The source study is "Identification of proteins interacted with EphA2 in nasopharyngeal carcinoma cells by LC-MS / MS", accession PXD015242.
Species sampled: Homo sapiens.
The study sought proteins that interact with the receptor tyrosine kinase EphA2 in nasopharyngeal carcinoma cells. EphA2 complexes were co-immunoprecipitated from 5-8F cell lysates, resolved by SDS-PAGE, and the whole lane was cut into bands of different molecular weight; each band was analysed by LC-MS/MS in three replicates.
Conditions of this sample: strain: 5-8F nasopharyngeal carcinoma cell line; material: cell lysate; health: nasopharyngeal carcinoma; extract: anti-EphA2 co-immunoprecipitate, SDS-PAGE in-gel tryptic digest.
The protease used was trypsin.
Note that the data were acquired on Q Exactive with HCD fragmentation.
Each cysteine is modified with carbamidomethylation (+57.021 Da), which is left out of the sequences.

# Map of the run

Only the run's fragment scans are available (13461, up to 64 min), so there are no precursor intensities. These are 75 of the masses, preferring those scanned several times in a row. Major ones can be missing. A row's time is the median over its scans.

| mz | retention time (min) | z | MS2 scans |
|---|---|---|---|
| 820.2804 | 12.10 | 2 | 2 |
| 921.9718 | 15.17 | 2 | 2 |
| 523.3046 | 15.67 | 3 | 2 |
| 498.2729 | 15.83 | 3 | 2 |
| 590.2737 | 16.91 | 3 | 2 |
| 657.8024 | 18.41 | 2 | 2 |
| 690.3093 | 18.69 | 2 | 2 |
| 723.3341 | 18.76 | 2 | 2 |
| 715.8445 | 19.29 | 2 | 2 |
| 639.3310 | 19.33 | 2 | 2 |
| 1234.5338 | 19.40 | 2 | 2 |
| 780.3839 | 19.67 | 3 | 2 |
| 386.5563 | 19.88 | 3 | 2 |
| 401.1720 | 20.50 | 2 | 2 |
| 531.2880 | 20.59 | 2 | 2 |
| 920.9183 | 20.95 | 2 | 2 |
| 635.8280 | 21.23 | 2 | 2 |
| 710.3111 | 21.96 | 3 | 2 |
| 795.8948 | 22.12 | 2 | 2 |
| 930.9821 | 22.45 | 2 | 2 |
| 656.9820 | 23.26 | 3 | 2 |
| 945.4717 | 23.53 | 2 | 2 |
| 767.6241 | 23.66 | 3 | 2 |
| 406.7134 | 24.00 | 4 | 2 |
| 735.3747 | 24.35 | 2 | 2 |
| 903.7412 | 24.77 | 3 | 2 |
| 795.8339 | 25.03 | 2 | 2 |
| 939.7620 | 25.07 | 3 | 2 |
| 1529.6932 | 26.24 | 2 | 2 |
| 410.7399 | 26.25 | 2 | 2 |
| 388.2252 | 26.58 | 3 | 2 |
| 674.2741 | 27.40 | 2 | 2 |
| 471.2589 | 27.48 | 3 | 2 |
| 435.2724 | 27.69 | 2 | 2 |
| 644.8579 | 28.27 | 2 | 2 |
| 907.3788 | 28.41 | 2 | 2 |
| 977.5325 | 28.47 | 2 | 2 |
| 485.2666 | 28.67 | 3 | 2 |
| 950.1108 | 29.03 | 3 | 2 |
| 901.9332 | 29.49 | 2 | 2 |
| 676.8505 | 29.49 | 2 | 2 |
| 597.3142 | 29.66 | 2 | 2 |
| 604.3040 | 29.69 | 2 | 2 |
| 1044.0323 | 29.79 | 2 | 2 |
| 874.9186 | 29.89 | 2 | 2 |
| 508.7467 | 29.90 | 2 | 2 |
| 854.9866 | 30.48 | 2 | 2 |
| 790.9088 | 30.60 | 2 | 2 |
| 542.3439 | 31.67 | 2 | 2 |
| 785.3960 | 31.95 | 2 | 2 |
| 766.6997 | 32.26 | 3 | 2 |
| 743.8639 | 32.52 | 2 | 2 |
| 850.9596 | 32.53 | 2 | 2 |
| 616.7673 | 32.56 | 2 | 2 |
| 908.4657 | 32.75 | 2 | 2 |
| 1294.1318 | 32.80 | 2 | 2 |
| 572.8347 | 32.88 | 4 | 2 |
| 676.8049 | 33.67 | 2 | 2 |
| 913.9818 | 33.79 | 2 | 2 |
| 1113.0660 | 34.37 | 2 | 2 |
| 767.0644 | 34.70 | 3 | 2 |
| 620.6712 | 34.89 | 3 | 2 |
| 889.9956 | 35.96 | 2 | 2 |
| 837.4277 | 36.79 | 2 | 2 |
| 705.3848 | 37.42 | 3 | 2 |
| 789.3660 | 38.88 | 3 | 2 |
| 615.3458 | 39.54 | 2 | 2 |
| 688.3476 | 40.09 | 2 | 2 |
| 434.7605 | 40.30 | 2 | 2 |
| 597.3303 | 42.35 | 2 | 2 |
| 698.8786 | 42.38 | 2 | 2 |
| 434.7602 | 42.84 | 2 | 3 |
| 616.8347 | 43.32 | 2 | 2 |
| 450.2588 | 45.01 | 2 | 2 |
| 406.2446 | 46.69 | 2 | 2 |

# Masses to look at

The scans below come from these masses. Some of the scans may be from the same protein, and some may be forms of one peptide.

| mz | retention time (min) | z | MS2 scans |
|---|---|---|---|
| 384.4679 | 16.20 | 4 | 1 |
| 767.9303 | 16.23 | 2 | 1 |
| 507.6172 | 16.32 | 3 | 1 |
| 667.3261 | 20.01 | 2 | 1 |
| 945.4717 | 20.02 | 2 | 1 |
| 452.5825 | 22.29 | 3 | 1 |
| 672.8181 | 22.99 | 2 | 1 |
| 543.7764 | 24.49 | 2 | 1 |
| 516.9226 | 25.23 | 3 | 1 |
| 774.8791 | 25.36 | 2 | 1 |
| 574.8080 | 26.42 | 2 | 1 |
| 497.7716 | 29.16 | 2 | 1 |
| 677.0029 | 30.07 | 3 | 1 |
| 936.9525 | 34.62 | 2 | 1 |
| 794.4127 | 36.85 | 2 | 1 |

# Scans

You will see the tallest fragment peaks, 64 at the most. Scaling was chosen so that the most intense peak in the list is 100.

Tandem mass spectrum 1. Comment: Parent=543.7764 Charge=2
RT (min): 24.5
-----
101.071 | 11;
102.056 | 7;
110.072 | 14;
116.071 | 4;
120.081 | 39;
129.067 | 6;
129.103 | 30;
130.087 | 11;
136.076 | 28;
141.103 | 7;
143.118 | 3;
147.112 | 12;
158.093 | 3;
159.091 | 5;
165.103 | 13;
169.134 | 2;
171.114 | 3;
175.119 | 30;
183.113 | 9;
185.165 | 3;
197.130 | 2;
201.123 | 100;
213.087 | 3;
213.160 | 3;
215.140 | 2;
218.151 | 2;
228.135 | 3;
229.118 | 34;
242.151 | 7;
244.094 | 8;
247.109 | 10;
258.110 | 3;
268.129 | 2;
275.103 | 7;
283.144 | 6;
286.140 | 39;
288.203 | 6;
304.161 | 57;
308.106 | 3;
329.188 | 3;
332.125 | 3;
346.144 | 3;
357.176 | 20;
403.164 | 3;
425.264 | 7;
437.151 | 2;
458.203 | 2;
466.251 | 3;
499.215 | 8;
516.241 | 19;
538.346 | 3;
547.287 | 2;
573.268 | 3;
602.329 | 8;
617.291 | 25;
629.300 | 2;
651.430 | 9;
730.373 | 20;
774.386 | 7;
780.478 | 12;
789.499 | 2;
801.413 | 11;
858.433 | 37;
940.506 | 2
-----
What it could be:
1) DLGALTPDER | confident, 99%
From: Putative ATP-dependent RNA helicase DHX57 (DHX57, Q6P158)
Peak identities:
-----
101.071 | 11 internal GA-CO;
102.056 | 7 imm. E;
110.072 | 14 n/a;
116.071 | 4 n/a;
120.081 | 39 n/a;
129.067 | 6 internal GA;
129.103 | 30 n/a;
130.087 | 11 n/a;
136.076 | 28 n/a;
141.103 | 7 n/a;
143.118 | 3 internal LG-CO;
147.112 | 12 n/a;
158.093 | 3 y1-NH3;
159.091 | 5 n/a;
165.103 | 13 n/a;
169.134 | 2 n/a;
171.114 | 3 internal LG;
175.119 | 30 y1;
183.113 | 9 n/a;
185.165 | 3 n/a;
197.130 | 2 internal LT-H2O;
201.123 | 100 a2;
213.087 | 3 internal PD;
213.160 | 3 n/a;
215.140 | 2 internal LT;
218.151 | 2 n/a;
228.135 | 3 n/a;
229.118 | 34 b2;
242.151 | 7 internal LGA;
244.094 | 8 n/a;
247.109 | 10 n/a;
258.110 | 3 n/a;
268.129 | 2 b3-H2O;
275.103 | 7 n/a;
283.144 | 6 n/a;
286.140 | 39 b3;
288.203 | 6 n/a;
304.161 | 57 y2;
308.106 | 3 n/a;
329.188 | 3 n/a;
332.125 | 3 n/a;
346.144 | 3 n/a;
357.176 | 20 b4;
403.164 | 3 n/a;
425.264 | 7 n/a;
437.151 | 2 n/a;
458.203 | 2 n/a;
466.251 | 3 n/a;
499.215 | 8 y4-NH3;
516.241 | 19 y4;
538.346 | 3 n/a;
547.287 | 2 n/a;
573.268 | 3 n/a;
602.329 | 8 n/a;
617.291 | 25 y5;
629.300 | 2 n/a;
651.430 | 9 n/a;
730.373 | 20 y6;
774.386 | 7 n/a;
780.478 | 12 n/a;
789.499 | 2 n/a;
801.413 | 11 y7;
858.433 | 37 y8;
940.506 | 2 n/a
-----

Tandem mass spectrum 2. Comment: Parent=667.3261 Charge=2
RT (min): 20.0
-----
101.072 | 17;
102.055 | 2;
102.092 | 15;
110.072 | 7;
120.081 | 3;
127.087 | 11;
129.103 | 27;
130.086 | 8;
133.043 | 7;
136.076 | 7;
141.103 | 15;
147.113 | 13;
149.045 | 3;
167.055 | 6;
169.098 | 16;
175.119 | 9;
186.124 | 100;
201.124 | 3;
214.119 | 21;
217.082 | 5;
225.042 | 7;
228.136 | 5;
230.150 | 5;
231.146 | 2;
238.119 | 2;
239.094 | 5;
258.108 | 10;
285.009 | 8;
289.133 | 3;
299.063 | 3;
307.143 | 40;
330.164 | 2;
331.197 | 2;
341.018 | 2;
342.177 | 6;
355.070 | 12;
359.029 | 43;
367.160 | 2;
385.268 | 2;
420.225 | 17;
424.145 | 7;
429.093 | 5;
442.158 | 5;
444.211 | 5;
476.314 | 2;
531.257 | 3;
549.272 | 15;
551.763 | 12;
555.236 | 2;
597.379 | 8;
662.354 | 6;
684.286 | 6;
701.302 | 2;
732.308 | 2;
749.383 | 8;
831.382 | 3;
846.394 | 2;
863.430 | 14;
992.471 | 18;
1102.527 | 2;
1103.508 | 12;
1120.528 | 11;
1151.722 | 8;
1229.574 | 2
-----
What it could be:
1) NVQENSLEICK | confident, 99%
From: Putative ATP-dependent RNA helicase DHX57 (DHX57, Q6P158)
Peak identities:
-----
101.072 | 17 imm. Q;
102.055 | 2 imm. E;
102.092 | 15 n/a;
110.072 | 7 n/a;
120.081 | 3 n/a;
127.087 | 11 n/a;
129.103 | 27 y1-H2O;
130.086 | 8 y1-NH3;
133.043 | 7 imm. C(cam);
136.076 | 7 n/a;
141.103 | 15 n/a;
147.113 | 13 y1;
149.045 | 3 n/a;
167.055 | 6 n/a;
169.098 | 16 n/a;
175.119 | 9 n/a;
186.124 | 100 a2;
201.124 | 3 internal SL;
214.119 | 21 b2;
217.082 | 5 n/a;
225.042 | 7 n/a;
228.136 | 5 internal VQ;
230.150 | 5 n/a;
231.146 | 2 n/a;
238.119 | 2 n/a;
239.094 | 5 n/a;
258.108 | 10 internal QE;
285.009 | 8 n/a;
289.133 | 3 y2-H2O;
299.063 | 3 n/a;
307.143 | 40 y2;
330.164 | 2 internal SLE;
331.197 | 2 n/a;
341.018 | 2 n/a;
342.177 | 6 b3;
355.070 | 12 n/a;
359.029 | 43 n/a;
367.160 | 2 n/a;
385.268 | 2 n/a;
420.225 | 17 y3;
424.145 | 7 n/a;
429.093 | 5 n/a;
442.158 | 5 n/a;
444.211 | 5 internal ENSL;
476.314 | 2 n/a;
531.257 | 3 y4-H2O;
549.272 | 15 y4;
551.763 | 12 y9-H2O++;
555.236 | 2 n/a;
597.379 | 8 n/a;
662.354 | 6 y5;
684.286 | 6 n/a;
701.302 | 2 n/a;
732.308 | 2 n/a;
749.383 | 8 y6;
831.382 | 3 n/a;
846.394 | 2 n/a;
863.430 | 14 y7;
992.471 | 18 y8;
1102.527 | 2 y9-H2O;
1103.508 | 12 y9-NH3;
1120.528 | 11 y9;
1151.722 | 8 n/a;
1229.574 | 2 n/a
-----

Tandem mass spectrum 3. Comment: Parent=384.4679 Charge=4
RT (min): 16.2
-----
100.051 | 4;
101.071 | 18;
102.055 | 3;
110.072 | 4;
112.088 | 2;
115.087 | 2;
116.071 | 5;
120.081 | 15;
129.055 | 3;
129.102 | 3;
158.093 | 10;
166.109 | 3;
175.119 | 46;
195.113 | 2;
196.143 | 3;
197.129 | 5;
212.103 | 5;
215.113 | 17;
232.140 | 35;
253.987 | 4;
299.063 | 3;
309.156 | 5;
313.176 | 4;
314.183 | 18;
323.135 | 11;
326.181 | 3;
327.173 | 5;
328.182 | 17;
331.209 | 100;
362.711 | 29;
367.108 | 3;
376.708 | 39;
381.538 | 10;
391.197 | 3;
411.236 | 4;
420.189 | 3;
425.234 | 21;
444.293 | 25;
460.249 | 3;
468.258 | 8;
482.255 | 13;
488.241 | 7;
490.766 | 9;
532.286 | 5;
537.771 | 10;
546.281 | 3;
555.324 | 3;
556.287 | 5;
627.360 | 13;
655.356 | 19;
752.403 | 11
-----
What it could be:
1) FKHE(+14.02)VPPNQIVGR | leaning, 75%
2) FK(+14.02)HEVPPNQIVGR | doubtful, 15%
From: Putative ATP-dependent RNA helicase DHX57 (DHX57, Q6P158)
Peak identities (best match):
-----
100.051 | 4 n/a;
101.071 | 18 imm. Q;
102.055 | 3 n/a;
110.072 | 4 imm. H;
112.088 | 2 imm. R-NH3;
115.087 | 2 n/a;
116.071 | 5 n/a;
120.081 | 15 imm. F;
129.055 | 3 n/a;
129.102 | 3 n/a;
158.093 | 10 y1-NH3;
166.109 | 3 y3++;
175.119 | 46 y1;
195.113 | 2 internal PP;
196.143 | 3 n/a;
197.129 | 5 internal VP;
212.103 | 5 internal PN;
215.113 | 17 y2-NH3;
232.140 | 35 y2;
253.987 | 4 n/a;
299.063 | 3 n/a;
309.156 | 5 internal PPN;
313.176 | 4 n/a;
314.183 | 18 y3-NH3;
323.135 | 11 n/a;
326.181 | 3 n/a;
327.173 | 5 n/a;
328.182 | 17 b5++;
331.209 | 100 y3;
362.711 | 29 n/a;
367.108 | 3 n/a;
376.708 | 39 b6++;
381.538 | 10 n/a;
391.197 | 3 n/a;
411.236 | 4 n/a;
420.189 | 3 n/a;
425.234 | 21 b7++;
444.293 | 25 y4;
460.249 | 3 n/a;
468.258 | 8 n/a;
482.255 | 13 b8++;
488.241 | 7 n/a;
490.766 | 9 n/a;
532.286 | 5 n/a;
537.771 | 10 b9-NH3++;
546.281 | 3 b9++;
555.324 | 3 y5-NH3;
556.287 | 5 b4;
627.360 | 13 a5;
655.356 | 19 b5;
752.403 | 11 b6
-----

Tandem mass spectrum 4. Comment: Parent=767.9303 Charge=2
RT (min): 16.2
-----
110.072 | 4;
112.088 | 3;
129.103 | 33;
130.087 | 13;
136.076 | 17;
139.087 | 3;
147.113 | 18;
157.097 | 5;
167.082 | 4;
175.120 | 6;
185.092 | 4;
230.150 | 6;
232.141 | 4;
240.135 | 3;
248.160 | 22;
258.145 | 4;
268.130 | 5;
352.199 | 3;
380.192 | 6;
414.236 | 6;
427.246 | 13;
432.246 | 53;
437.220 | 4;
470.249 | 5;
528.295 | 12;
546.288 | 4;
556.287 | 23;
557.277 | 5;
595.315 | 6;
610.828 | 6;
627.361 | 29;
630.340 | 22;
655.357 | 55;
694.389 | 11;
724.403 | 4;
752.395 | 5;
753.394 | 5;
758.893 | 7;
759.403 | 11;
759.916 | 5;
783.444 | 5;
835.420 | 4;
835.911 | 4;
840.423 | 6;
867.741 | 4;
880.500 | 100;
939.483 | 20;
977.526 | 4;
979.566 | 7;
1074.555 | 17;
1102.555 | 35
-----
What it could be:
1) FKHE(+14.02)VPPNQIVGR | tentative, 40%
2) FK(+14.02)HEVPPNQIVGR | tentative, 40%
From: Putative ATP-dependent RNA helicase DHX57 (DHX57, Q6P158), if the peptide is right
Peak identities (best match):
-----
110.072 | 4 imm. H;
112.088 | 3 imm. R-NH3;
129.103 | 33 internal VG-CO;
130.087 | 13 n/a;
136.076 | 17 n/a;
139.087 | 3 n/a;
147.113 | 18 n/a;
157.097 | 5 internal VG;
167.082 | 4 n/a;
175.120 | 6 y1;
185.092 | 4 n/a;
230.150 | 6 n/a;
232.141 | 4 y2;
240.135 | 3 n/a;
248.160 | 22 n/a;
258.145 | 4 n/a;
268.130 | 5 n/a;
352.199 | 3 n/a;
380.192 | 6 internal HE(+14.02)V;
414.236 | 6 n/a;
427.246 | 13 n/a;
432.246 | 53 y8-NH3++;
437.220 | 4 n/a;
470.249 | 5 n/a;
528.295 | 12 a4;
546.288 | 4 b9++;
556.287 | 23 b4;
557.277 | 5 n/a;
595.315 | 6 n/a;
610.828 | 6 n/a;
627.361 | 29 a5;
630.340 | 22 y11++;
655.357 | 55 b5;
694.389 | 11 y12++;
724.403 | 4 n/a;
752.395 | 5 b6;
753.394 | 5 n/a;
758.893 | 7 n/a;
759.403 | 11 precursor-NH3++;
759.916 | 5 n/a;
783.444 | 5 y7;
835.420 | 4 n/a;
835.911 | 4 n/a;
840.423 | 6 n/a;
867.741 | 4 n/a;
880.500 | 100 y8;
939.483 | 20 n/a;
977.526 | 4 n/a;
979.566 | 7 y9;
1074.555 | 17 b9-NH3;
1102.555 | 35 n/a
-----

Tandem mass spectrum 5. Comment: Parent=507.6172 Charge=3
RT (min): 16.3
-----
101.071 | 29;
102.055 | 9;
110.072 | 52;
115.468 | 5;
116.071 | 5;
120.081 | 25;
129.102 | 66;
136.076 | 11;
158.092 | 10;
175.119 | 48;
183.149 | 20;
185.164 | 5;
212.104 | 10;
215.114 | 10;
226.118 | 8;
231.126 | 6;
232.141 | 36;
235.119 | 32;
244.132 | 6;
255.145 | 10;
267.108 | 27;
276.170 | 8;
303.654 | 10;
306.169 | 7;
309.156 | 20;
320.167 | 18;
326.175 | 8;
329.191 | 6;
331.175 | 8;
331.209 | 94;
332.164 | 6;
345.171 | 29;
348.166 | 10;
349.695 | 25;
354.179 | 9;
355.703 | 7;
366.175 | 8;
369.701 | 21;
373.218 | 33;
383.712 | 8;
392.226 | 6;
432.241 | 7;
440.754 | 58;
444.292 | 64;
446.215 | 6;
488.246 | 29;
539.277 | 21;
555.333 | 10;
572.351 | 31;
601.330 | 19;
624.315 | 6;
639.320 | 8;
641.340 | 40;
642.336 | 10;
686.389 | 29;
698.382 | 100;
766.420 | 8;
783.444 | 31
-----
What it could be:
1) FKHEVPPNQIVGR | fairly confident, 95%
From: Putative ATP-dependent RNA helicase DHX57 (DHX57, Q6P158)
Peak identities:
-----
101.071 | 29 imm. Q;
102.055 | 9 imm. E;
110.072 | 52 imm. H;
115.468 | 5 n/a;
116.071 | 5 n/a;
120.081 | 25 imm. F;
129.102 | 66 n/a;
136.076 | 11 n/a;
158.092 | 10 y1-NH3;
175.119 | 48 y1;
183.149 | 20 n/a;
185.164 | 5 n/a;
212.104 | 10 internal PN;
215.114 | 10 y2-NH3;
226.118 | 8 n/a;
231.126 | 6 n/a;
232.141 | 36 y2;
235.119 | 32 n/a;
244.132 | 6 n/a;
255.145 | 10 n/a;
267.108 | 27 internal HE;
276.170 | 8 b2;
303.654 | 10 n/a;
306.169 | 7 n/a;
309.156 | 20 internal PPN;
320.167 | 18 n/a;
326.175 | 8 n/a;
329.191 | 6 n/a;
331.175 | 8 n/a;
331.209 | 94 y3;
332.164 | 6 n/a;
345.171 | 29 n/a;
348.166 | 10 internal HEV-H2O;
349.695 | 25 n/a;
354.179 | 9 n/a;
355.703 | 7 n/a;
366.175 | 8 internal HEV;
369.701 | 21 b6++;
373.218 | 33 n/a;
383.712 | 8 y7-NH3++;
392.226 | 6 y7++;
432.241 | 7 y8-NH3++;
440.754 | 58 y8++;
444.292 | 64 y4;
446.215 | 6 n/a;
488.246 | 29 n/a;
539.277 | 21 b9++;
555.333 | 10 n/a;
572.351 | 31 y5;
601.330 | 19 n/a;
624.315 | 6 b5-NH3;
639.320 | 8 n/a;
641.340 | 40 b5;
642.336 | 10 n/a;
686.389 | 29 y6;
698.382 | 100 n/a;
766.420 | 8 y7-NH3;
783.444 | 31 y7
-----

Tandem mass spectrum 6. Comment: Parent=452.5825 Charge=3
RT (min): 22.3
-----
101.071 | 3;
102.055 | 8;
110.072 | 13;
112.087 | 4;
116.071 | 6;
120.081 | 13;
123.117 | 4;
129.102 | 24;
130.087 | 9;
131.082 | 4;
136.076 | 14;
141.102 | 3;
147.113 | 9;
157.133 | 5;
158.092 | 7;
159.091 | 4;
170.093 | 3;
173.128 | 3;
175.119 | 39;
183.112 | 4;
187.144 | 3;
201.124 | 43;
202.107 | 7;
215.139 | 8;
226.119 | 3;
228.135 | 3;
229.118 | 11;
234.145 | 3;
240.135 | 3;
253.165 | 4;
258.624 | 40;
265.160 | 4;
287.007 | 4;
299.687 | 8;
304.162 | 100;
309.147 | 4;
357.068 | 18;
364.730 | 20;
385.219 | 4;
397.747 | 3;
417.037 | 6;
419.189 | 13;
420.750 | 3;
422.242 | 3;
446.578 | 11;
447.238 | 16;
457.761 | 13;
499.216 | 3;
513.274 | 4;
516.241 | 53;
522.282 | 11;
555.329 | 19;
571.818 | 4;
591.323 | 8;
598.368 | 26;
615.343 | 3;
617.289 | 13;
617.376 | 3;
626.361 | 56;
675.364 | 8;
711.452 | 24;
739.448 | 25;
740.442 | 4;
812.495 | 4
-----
Relative to scan 1, this peptide measures about 269.19 Da heavier. Shared peaks include that scan's y1, y2, y4 and y5. Shifted by that mass: that scan's b3 to 555.33 (b5 here), b4 to 626.36 (b6 here).
What it could be:
1) LRDLGALTPDER | confident, 99%
From: Putative ATP-dependent RNA helicase DHX57 (DHX57, Q6P158)
Peak identities:
-----
101.071 | 3 n/a;
102.055 | 8 imm. E;
110.072 | 13 n/a;
112.087 | 4 imm. R-NH3;
116.071 | 6 n/a;
120.081 | 13 n/a;
123.117 | 4 n/a;
129.102 | 24 n/a;
130.087 | 9 n/a;
131.082 | 4 n/a;
136.076 | 14 n/a;
141.102 | 3 n/a;
147.113 | 9 n/a;
157.133 | 5 n/a;
158.092 | 7 y1-NH3;
159.091 | 4 n/a;
170.093 | 3 n/a;
173.128 | 3 n/a;
175.119 | 39 y1;
183.112 | 4 n/a;
187.144 | 3 internal LT-CO;
201.124 | 43 internal DL-CO;
202.107 | 7 n/a;
215.139 | 8 internal LT;
226.119 | 3 n/a;
228.135 | 3 n/a;
229.118 | 11 internal DL;
234.145 | 3 n/a;
240.135 | 3 n/a;
253.165 | 4 b2-NH3;
258.624 | 40 y4++;
265.160 | 4 n/a;
287.007 | 4 n/a;
299.687 | 8 n/a;
304.162 | 100 y2;
309.147 | 4 y5++;
357.068 | 18 n/a;
364.730 | 20 n/a;
385.219 | 4 b3;
397.747 | 3 n/a;
417.037 | 6 n/a;
419.189 | 13 y3;
420.750 | 3 b8++;
422.242 | 3 n/a;
446.578 | 11 precursor-H2O+++;
447.238 | 16 n/a;
457.761 | 13 n/a;
499.216 | 3 y4-NH3;
513.274 | 4 n/a;
516.241 | 53 y4;
522.282 | 11 n/a;
555.329 | 19 b5;
571.818 | 4 n/a;
591.323 | 8 n/a;
598.368 | 26 a6;
615.343 | 3 n/a;
617.289 | 13 y5;
617.376 | 3 n/a;
626.361 | 56 b6;
675.364 | 8 n/a;
711.452 | 24 a7;
739.448 | 25 b7;
740.442 | 4 n/a;
812.495 | 4 n/a
-----

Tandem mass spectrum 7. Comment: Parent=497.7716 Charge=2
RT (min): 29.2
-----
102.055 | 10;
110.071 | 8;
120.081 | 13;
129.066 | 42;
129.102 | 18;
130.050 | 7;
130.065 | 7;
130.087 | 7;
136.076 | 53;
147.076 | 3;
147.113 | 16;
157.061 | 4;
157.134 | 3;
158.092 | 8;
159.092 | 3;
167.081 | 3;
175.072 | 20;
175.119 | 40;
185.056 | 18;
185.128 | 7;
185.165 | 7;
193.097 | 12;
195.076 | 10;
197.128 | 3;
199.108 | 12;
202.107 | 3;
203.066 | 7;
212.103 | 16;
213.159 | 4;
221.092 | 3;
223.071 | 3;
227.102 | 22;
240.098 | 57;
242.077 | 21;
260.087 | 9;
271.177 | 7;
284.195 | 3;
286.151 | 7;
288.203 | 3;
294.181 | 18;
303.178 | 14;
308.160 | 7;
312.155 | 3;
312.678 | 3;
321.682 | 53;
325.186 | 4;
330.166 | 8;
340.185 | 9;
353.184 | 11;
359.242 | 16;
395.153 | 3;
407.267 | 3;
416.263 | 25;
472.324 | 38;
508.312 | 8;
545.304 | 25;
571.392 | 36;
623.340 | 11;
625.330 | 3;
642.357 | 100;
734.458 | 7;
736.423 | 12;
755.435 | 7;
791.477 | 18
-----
What it could be:
1) (-17.03)-QQLPEIQR | confident, 99%
From: Putative ATP-dependent RNA helicase DHX57 (DHX57, Q6P158)
Peak identities:
-----
102.055 | 10 imm. E;
110.071 | 8 n/a;
120.081 | 13 n/a;
129.066 | 42 n/a;
129.102 | 18 n/a;
130.050 | 7 n/a;
130.065 | 7 n/a;
130.087 | 7 n/a;
136.076 | 53 n/a;
147.076 | 3 n/a;
147.113 | 16 n/a;
157.061 | 4 n/a;
157.134 | 3 n/a;
158.092 | 8 y1-NH3;
159.092 | 3 n/a;
167.081 | 3 n/a;
175.072 | 20 n/a;
175.119 | 40 y1;
185.056 | 18 n/a;
185.128 | 7 n/a;
185.165 | 7 n/a;
193.097 | 12 n/a;
195.076 | 10 n/a;
197.128 | 3 n/a;
199.108 | 12 n/a;
202.107 | 3 n/a;
203.066 | 7 n/a;
212.103 | 16 a2;
213.159 | 4 n/a;
221.092 | 3 n/a;
223.071 | 3 b2-NH3;
227.102 | 22 n/a;
240.098 | 57 b2;
242.077 | 21 n/a;
260.087 | 9 n/a;
271.177 | 7 n/a;
284.195 | 3 n/a;
286.151 | 7 y2-NH3;
288.203 | 3 n/a;
294.181 | 18 n/a;
303.178 | 14 y2;
308.160 | 7 n/a;
312.155 | 3 n/a;
312.678 | 3 y5-H2O++;
321.682 | 53 y5++;
325.186 | 4 a3;
330.166 | 8 n/a;
340.185 | 9 internal LPE;
353.184 | 11 b3;
359.242 | 16 n/a;
395.153 | 3 n/a;
407.267 | 3 n/a;
416.263 | 25 y3;
472.324 | 38 n/a;
508.312 | 8 n/a;
545.304 | 25 y4;
571.392 | 36 n/a;
623.340 | 11 n/a;
625.330 | 3 y5-NH3;
642.357 | 100 y5;
734.458 | 7 n/a;
736.423 | 12 n/a;
755.435 | 7 y6;
791.477 | 18 n/a
-----

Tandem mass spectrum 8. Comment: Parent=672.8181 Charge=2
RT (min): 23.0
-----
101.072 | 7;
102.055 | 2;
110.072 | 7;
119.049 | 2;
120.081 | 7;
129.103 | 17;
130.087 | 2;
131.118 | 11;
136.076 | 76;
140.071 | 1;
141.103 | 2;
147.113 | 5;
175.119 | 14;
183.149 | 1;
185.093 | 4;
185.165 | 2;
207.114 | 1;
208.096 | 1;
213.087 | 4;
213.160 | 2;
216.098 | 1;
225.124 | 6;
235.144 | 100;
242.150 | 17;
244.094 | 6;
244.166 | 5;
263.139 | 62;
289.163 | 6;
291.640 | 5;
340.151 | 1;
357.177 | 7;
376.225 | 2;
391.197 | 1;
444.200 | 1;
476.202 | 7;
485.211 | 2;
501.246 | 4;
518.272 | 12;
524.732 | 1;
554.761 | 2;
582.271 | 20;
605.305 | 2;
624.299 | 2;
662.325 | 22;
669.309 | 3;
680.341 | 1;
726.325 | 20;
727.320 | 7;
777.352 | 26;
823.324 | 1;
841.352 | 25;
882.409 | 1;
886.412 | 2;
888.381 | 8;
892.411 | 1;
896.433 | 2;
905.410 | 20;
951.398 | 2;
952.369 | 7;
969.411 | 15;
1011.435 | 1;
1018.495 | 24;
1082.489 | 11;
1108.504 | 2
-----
What it could be:
1) YVLQDGSPYM(+15.99)R | confident, 99%
From: Putative ATP-dependent RNA helicase DHX57 (DHX57, Q6P158)
Peak identities:
-----
101.072 | 7 imm. Q;
102.055 | 2 n/a;
110.072 | 7 n/a;
119.049 | 2 n/a;
120.081 | 7 n/a;
129.103 | 17 n/a;
130.087 | 2 n/a;
131.118 | 11 n/a;
136.076 | 76 imm. Y;
140.071 | 1 n/a;
141.103 | 2 n/a;
147.113 | 5 n/a;
175.119 | 14 y1;
183.149 | 1 n/a;
185.093 | 4 internal SP;
185.165 | 2 internal VL-CO;
207.114 | 1 n/a;
208.096 | 1 n/a;
213.087 | 4 n/a;
213.160 | 2 internal VL;
216.098 | 1 internal QD-CO;
225.124 | 6 n/a;
235.144 | 100 a2;
242.150 | 17 internal LQ;
244.094 | 6 internal QD;
244.166 | 5 n/a;
263.139 | 62 b2;
289.163 | 6 n/a;
291.640 | 5 n/a;
340.151 | 1 n/a;
357.177 | 7 internal LQD;
376.225 | 2 b3;
391.197 | 1 n/a;
444.200 | 1 n/a;
476.202 | 7 y8-H2O++;
485.211 | 2 n/a;
501.246 | 4 n/a;
518.272 | 12 y4-CH4SO;
524.732 | 1 n/a;
554.761 | 2 n/a;
582.271 | 20 y4;
605.305 | 2 y5-CH4SO;
624.299 | 2 n/a;
662.325 | 22 y6-CH4SO;
669.309 | 3 y5;
680.341 | 1 n/a;
726.325 | 20 y6;
727.320 | 7 n/a;
777.352 | 26 y7-CH4SO;
823.324 | 1 n/a;
841.352 | 25 y7;
882.409 | 1 n/a;
886.412 | 2 n/a;
888.381 | 8 n/a;
892.411 | 1 n/a;
896.433 | 2 n/a;
905.410 | 20 y8-CH4SO;
951.398 | 2 y8-H2O;
952.369 | 7 n/a;
969.411 | 15 y8;
1011.435 | 1 n/a;
1018.495 | 24 y9-CH4SO;
1082.489 | 11 y9;
1108.504 | 2 n/a
-----

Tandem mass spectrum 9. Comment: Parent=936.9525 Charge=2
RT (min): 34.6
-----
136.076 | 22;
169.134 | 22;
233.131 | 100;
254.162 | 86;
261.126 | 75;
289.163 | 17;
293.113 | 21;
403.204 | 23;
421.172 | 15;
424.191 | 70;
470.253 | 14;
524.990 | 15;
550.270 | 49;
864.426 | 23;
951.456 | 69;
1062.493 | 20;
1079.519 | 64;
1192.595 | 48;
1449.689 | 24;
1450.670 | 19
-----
What it could be:
1) M(+15.99)LYEQLQSNSLFNNR | confident, 99%
From: Putative ATP-dependent RNA helicase DHX57 (DHX57, Q6P158)
Peak identities:
-----
136.076 | 22 imm. Y;
169.134 | 22 n/a;
233.131 | 100 a2;
254.162 | 86 n/a;
261.126 | 75 b2;
289.163 | 17 y2;
293.113 | 21 internal YE;
403.204 | 23 y3;
421.172 | 15 internal YEQ;
424.191 | 70 b3;
470.253 | 14 n/a;
524.990 | 15 n/a;
550.270 | 49 y4;
864.426 | 23 y7;
951.456 | 69 y8;
1062.493 | 20 y9-NH3;
1079.519 | 64 y9;
1192.595 | 48 y10;
1449.689 | 24 y12;
1450.670 | 19 n/a
-----

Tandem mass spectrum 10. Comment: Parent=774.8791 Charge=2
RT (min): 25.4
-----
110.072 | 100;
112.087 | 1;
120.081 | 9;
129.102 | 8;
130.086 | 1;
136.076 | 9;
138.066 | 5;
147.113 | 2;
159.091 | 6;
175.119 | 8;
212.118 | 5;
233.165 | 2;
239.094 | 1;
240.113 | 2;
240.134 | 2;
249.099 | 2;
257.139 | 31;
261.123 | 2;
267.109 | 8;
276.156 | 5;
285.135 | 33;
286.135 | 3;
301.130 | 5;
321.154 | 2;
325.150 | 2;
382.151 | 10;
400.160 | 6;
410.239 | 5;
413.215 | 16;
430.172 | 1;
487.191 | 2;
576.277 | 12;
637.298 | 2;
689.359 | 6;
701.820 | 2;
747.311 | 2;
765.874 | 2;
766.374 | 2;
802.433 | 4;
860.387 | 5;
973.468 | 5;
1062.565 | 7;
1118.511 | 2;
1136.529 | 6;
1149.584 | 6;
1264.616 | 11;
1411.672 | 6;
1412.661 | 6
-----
What it could be:
1) HFDSPYLLYHEK | confident, 99%
From: Putative ATP-dependent RNA helicase DHX57 (DHX57, Q6P158)
Peak identities:
-----
110.072 | 100 imm. H;
112.087 | 1 n/a;
120.081 | 9 imm. F;
129.102 | 8 y1-H2O;
130.086 | 1 y1-NH3;
136.076 | 9 imm. Y;
138.066 | 5 n/a;
147.113 | 2 y1;
159.091 | 6 n/a;
175.119 | 8 n/a;
212.118 | 5 n/a;
233.165 | 2 n/a;
239.094 | 1 n/a;
240.113 | 2 n/a;
240.134 | 2 n/a;
249.099 | 2 internal HE-H2O;
257.139 | 31 a2;
261.123 | 2 internal PY;
267.109 | 8 internal HE;
276.156 | 5 y2;
285.135 | 33 b2;
286.135 | 3 n/a;
301.130 | 5 internal YH;
321.154 | 2 n/a;
325.150 | 2 n/a;
382.151 | 10 b3-H2O;
400.160 | 6 b3;
410.239 | 5 n/a;
413.215 | 16 y3;
430.172 | 1 internal YHE;
487.191 | 2 b4;
576.277 | 12 y4;
637.298 | 2 b10++;
689.359 | 6 y5;
701.820 | 2 b11++;
747.311 | 2 b6;
765.874 | 2 precursor-H2O++;
766.374 | 2 precursor-NH3++;
802.433 | 4 y6;
860.387 | 5 b7;
973.468 | 5 b8;
1062.565 | 7 y8;
1118.511 | 2 b9-H2O;
1136.529 | 6 b9;
1149.584 | 6 y9;
1264.616 | 11 y10;
1411.672 | 6 y11;
1412.661 | 6 n/a
-----

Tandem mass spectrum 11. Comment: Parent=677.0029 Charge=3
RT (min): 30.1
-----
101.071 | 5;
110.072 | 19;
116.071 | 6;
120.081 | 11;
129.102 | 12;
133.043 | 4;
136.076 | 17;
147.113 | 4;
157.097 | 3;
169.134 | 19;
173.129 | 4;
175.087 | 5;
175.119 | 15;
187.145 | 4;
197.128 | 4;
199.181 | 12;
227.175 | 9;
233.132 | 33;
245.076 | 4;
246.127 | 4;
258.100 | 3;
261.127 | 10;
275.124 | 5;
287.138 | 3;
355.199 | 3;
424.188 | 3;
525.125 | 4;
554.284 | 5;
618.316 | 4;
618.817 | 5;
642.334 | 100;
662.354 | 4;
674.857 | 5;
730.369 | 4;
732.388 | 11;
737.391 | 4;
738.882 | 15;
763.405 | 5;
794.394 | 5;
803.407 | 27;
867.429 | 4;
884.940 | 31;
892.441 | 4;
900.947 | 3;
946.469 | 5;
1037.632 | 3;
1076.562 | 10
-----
What it could be:
1) M(+15.99)LYEQLQSNSLFNNRR | fairly confident, 90%
From: Putative ATP-dependent RNA helicase DHX57 (DHX57, Q6P158)
Peak identities:
-----
101.071 | 5 imm. Q;
110.072 | 19 n/a;
116.071 | 6 n/a;
120.081 | 11 imm. F;
129.102 | 12 n/a;
133.043 | 4 n/a;
136.076 | 17 imm. Y;
147.113 | 4 n/a;
157.097 | 3 n/a;
169.134 | 19 n/a;
173.129 | 4 n/a;
175.087 | 5 n/a;
175.119 | 15 y1;
187.145 | 4 n/a;
197.128 | 4 b2-CH4SO;
199.181 | 12 n/a;
227.175 | 9 n/a;
233.132 | 33 a2;
245.076 | 4 n/a;
246.127 | 4 n/a;
258.100 | 3 n/a;
261.127 | 10 b2;
275.124 | 5 n/a;
287.138 | 3 n/a;
355.199 | 3 n/a;
424.188 | 3 b3;
525.125 | 4 n/a;
554.284 | 5 y9++;
618.316 | 4 y10++;
618.817 | 5 y10++ 13C;
642.334 | 100 n/a;
662.354 | 4 n/a;
674.857 | 5 y11++;
730.369 | 4 y12-NH3++;
732.388 | 11 n/a;
737.391 | 4 n/a;
738.882 | 15 y12++;
763.405 | 5 n/a;
794.394 | 5 n/a;
803.407 | 27 y13++;
867.429 | 4 n/a;
884.940 | 31 y14++;
892.441 | 4 n/a;
900.947 | 3 n/a;
946.469 | 5 n/a;
1037.632 | 3 n/a;
1076.562 | 10 n/a
-----

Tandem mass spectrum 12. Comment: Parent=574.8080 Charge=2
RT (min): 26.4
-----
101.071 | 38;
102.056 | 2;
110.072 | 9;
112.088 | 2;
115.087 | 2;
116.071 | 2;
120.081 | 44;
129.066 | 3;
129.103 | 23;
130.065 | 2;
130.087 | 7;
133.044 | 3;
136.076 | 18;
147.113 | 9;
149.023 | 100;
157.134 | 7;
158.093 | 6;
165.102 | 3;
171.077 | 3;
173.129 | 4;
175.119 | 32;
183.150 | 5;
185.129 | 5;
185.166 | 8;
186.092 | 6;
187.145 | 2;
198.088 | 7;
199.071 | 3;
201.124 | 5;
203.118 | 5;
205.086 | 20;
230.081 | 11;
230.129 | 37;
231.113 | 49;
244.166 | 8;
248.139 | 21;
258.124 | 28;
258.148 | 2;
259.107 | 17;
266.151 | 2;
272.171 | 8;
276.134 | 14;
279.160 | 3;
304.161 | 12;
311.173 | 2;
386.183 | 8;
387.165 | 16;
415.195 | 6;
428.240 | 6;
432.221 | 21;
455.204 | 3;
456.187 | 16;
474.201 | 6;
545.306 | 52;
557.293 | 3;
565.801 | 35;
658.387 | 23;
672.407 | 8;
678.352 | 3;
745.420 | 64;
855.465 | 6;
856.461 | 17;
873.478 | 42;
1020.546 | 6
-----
What it could be:
1) QFQSILQER | confident, 99%
From: Putative ATP-dependent RNA helicase DHX57 (DHX57, Q6P158)
Peak identities:
-----
101.071 | 38 a1;
102.056 | 2 imm. E;
110.072 | 9 n/a;
112.088 | 2 imm. R-NH3;
115.087 | 2 n/a;
116.071 | 2 n/a;
120.081 | 44 imm. F;
129.066 | 3 n/a;
129.103 | 23 n/a;
130.065 | 2 n/a;
130.087 | 7 n/a;
133.044 | 3 n/a;
136.076 | 18 n/a;
147.113 | 9 n/a;
149.023 | 100 n/a;
157.134 | 7 n/a;
158.093 | 6 y1-NH3;
165.102 | 3 n/a;
171.077 | 3 n/a;
173.129 | 4 internal SI-CO;
175.119 | 32 y1;
183.150 | 5 n/a;
185.129 | 5 n/a;
185.166 | 8 n/a;
186.092 | 6 n/a;
187.145 | 2 n/a;
198.088 | 7 n/a;
199.071 | 3 n/a;
201.124 | 5 internal SI;
203.118 | 5 n/a;
205.086 | 20 n/a;
230.081 | 11 n/a;
230.129 | 37 n/a;
231.113 | 49 n/a;
244.166 | 8 n/a;
248.139 | 21 a2;
258.124 | 28 b2-H2O;
258.148 | 2 n/a;
259.107 | 17 b2-NH3;
266.151 | 2 n/a;
272.171 | 8 n/a;
276.134 | 14 b2;
279.160 | 3 n/a;
304.161 | 12 y2;
311.173 | 2 n/a;
386.183 | 8 b3-H2O;
387.165 | 16 b3-NH3;
415.195 | 6 y3-NH3;
428.240 | 6 y7-H2O++;
432.221 | 21 y3;
455.204 | 3 n/a;
456.187 | 16 n/a;
474.201 | 6 b4-NH3;
545.306 | 52 y4;
557.293 | 3 n/a;
565.801 | 35 precursor-H2O++;
658.387 | 23 y5;
672.407 | 8 n/a;
678.352 | 3 n/a;
745.420 | 64 y6;
855.465 | 6 y7-H2O;
856.461 | 17 n/a;
873.478 | 42 y7;
1020.546 | 6 y8
-----

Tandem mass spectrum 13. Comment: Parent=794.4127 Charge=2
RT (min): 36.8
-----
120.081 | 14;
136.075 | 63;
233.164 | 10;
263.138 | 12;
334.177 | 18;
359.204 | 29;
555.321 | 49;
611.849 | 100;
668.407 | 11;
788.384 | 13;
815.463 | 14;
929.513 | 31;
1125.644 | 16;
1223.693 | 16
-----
What it could be:
1) YSDPPVNFLPVPSR | confident, 99%
From: Putative ATP-dependent RNA helicase DHX57 (DHX57, Q6P158)
Peak identities:
-----
120.081 | 14 imm. F;
136.075 | 63 imm. Y;
233.164 | 10 n/a;
263.138 | 12 n/a;
334.177 | 18 n/a;
359.204 | 29 y3;
555.321 | 49 y5;
611.849 | 100 y11++;
668.407 | 11 y6;
788.384 | 13 n/a;
815.463 | 14 y7;
929.513 | 31 y8;
1125.644 | 16 y10;
1223.693 | 16 n/a
-----

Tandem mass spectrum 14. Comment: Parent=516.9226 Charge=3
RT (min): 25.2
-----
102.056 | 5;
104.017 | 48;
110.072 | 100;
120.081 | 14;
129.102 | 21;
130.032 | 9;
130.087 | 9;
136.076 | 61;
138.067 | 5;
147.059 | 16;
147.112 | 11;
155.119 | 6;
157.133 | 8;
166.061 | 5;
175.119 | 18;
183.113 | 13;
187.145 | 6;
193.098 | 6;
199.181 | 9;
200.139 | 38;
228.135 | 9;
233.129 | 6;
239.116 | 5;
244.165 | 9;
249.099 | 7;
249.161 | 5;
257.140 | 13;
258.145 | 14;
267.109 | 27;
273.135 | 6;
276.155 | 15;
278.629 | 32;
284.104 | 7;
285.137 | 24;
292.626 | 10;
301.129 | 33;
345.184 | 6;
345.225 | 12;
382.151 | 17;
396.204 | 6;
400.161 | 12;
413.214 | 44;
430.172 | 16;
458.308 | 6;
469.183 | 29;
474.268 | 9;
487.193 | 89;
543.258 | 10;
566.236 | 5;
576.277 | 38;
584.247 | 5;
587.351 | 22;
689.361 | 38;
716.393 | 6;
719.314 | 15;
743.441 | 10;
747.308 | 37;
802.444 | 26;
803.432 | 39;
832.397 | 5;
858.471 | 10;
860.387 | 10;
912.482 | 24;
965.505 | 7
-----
The same neutral mass as scan 10, at another charge and at about the same time. The peaks in common include that scan's b6, b7, y1, y2, y3, y4, y5 and y6.
What it could be:
1) HFDSPYLLYHEK | confident, 99%
From: Putative ATP-dependent RNA helicase DHX57 (DHX57, Q6P158)
Peak identities:
-----
102.056 | 5 imm. E;
104.017 | 48 n/a;
110.072 | 100 imm. H;
120.081 | 14 imm. F;
129.102 | 21 y1-H2O;
130.032 | 9 n/a;
130.087 | 9 y1-NH3;
136.076 | 61 imm. Y;
138.067 | 5 n/a;
147.059 | 16 n/a;
147.112 | 11 y1;
155.119 | 6 n/a;
157.133 | 8 n/a;
166.061 | 5 n/a;
175.119 | 18 n/a;
183.113 | 13 n/a;
187.145 | 6 n/a;
193.098 | 6 n/a;
199.181 | 9 n/a;
200.139 | 38 n/a;
228.135 | 9 n/a;
233.129 | 6 n/a;
239.116 | 5 internal HE-CO;
244.165 | 9 n/a;
249.099 | 7 internal HE-H2O;
249.161 | 5 n/a;
257.140 | 13 a2;
258.145 | 14 y2-H2O;
267.109 | 27 internal HE;
273.135 | 6 internal YH-CO;
276.155 | 15 y2;
278.629 | 32 n/a;
284.104 | 7 n/a;
285.137 | 24 b2;
292.626 | 10 b5++;
301.129 | 33 internal YH;
345.184 | 6 y5++;
345.225 | 12 n/a;
382.151 | 17 b3-H2O;
396.204 | 6 n/a;
400.161 | 12 b3;
413.214 | 44 y3;
430.172 | 16 internal YHE;
458.308 | 6 n/a;
469.183 | 29 b4-H2O;
474.268 | 9 n/a;
487.193 | 89 b4;
543.258 | 10 internal LYHE;
566.236 | 5 b5-H2O;
576.277 | 38 y4;
584.247 | 5 b5;
587.351 | 22 n/a;
689.361 | 38 y5;
716.393 | 6 n/a;
719.314 | 15 a6;
743.441 | 10 n/a;
747.308 | 37 b6;
802.444 | 26 y6;
803.432 | 39 n/a;
832.397 | 5 a7;
858.471 | 10 n/a;
860.387 | 10 b7;
912.482 | 24 n/a;
965.505 | 7 y7
-----

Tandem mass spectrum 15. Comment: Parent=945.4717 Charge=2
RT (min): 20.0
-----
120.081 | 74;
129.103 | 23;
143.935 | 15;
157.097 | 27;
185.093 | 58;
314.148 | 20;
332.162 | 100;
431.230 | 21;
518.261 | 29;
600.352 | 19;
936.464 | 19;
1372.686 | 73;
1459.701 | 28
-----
What it could be:
1) SPFVSPWDKKEEANQK | fairly confident, 90%
From: Putative ATP-dependent RNA helicase DHX57 (DHX57, Q6P158)
Peak identities:
-----
120.081 | 74 imm. F;
129.103 | 23 y1-H2O;
143.935 | 15 n/a;
157.097 | 27 a2;
185.093 | 58 b2;
314.148 | 20 b3-H2O;
332.162 | 100 b3;
431.230 | 21 b4;
518.261 | 29 b5;
600.352 | 19 n/a;
936.464 | 19 precursor-H2O++;
1372.686 | 73 y11;
1459.701 | 28 n/a
-----

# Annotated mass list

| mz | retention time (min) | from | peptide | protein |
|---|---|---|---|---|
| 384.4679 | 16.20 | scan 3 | FKHE(+14.02)VPPNQIVGR (site uncertain) | DHX57 |
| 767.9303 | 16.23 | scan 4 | FKHE(+14.02)VPPNQIVGR (only a guess) | DHX57, if the peptide is right |
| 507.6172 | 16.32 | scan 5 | FKHEVPPNQIVGR | DHX57 |
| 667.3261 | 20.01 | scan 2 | NVQENSLEICK | DHX57 |
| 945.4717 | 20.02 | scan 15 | SPFVSPWDKKEEANQK | DHX57 |
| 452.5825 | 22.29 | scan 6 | LRDLGALTPDER | DHX57 |
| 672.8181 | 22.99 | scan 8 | YVLQDGSPYM(+15.99)R | DHX57 |
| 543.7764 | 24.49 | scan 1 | DLGALTPDER | DHX57 |
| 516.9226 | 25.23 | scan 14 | HFDSPYLLYHEK | DHX57 |
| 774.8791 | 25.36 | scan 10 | HFDSPYLLYHEK | DHX57 |
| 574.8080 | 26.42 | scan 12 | QFQSILQER | DHX57 |
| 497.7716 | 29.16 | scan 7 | (-17.03)-QQLPEIQR | DHX57 |
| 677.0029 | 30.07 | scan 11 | M(+15.99)LYEQLQSNSLFNNRR | DHX57 |
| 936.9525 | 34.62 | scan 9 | M(+15.99)LYEQLQSNSLFNNR | DHX57 |
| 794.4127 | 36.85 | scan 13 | YSDPPVNFLPVPSR | DHX57 |

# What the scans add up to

- Scans 1, 2, 3, 5, 6, 7, 8, 9, 10, 11, 12, 13, 14 and 15: 12 peptides of Putative ATP-dependent RNA helicase DHX57 (DHX57, Q6P158). These scans cover residues 296-306, 321-333, 432-445, 533-541, 741-751, 862-877, 989-996, 1040-1051, 1095-1110 and 1275-1286 of its 1386 residues. Scan 4 may belong here too.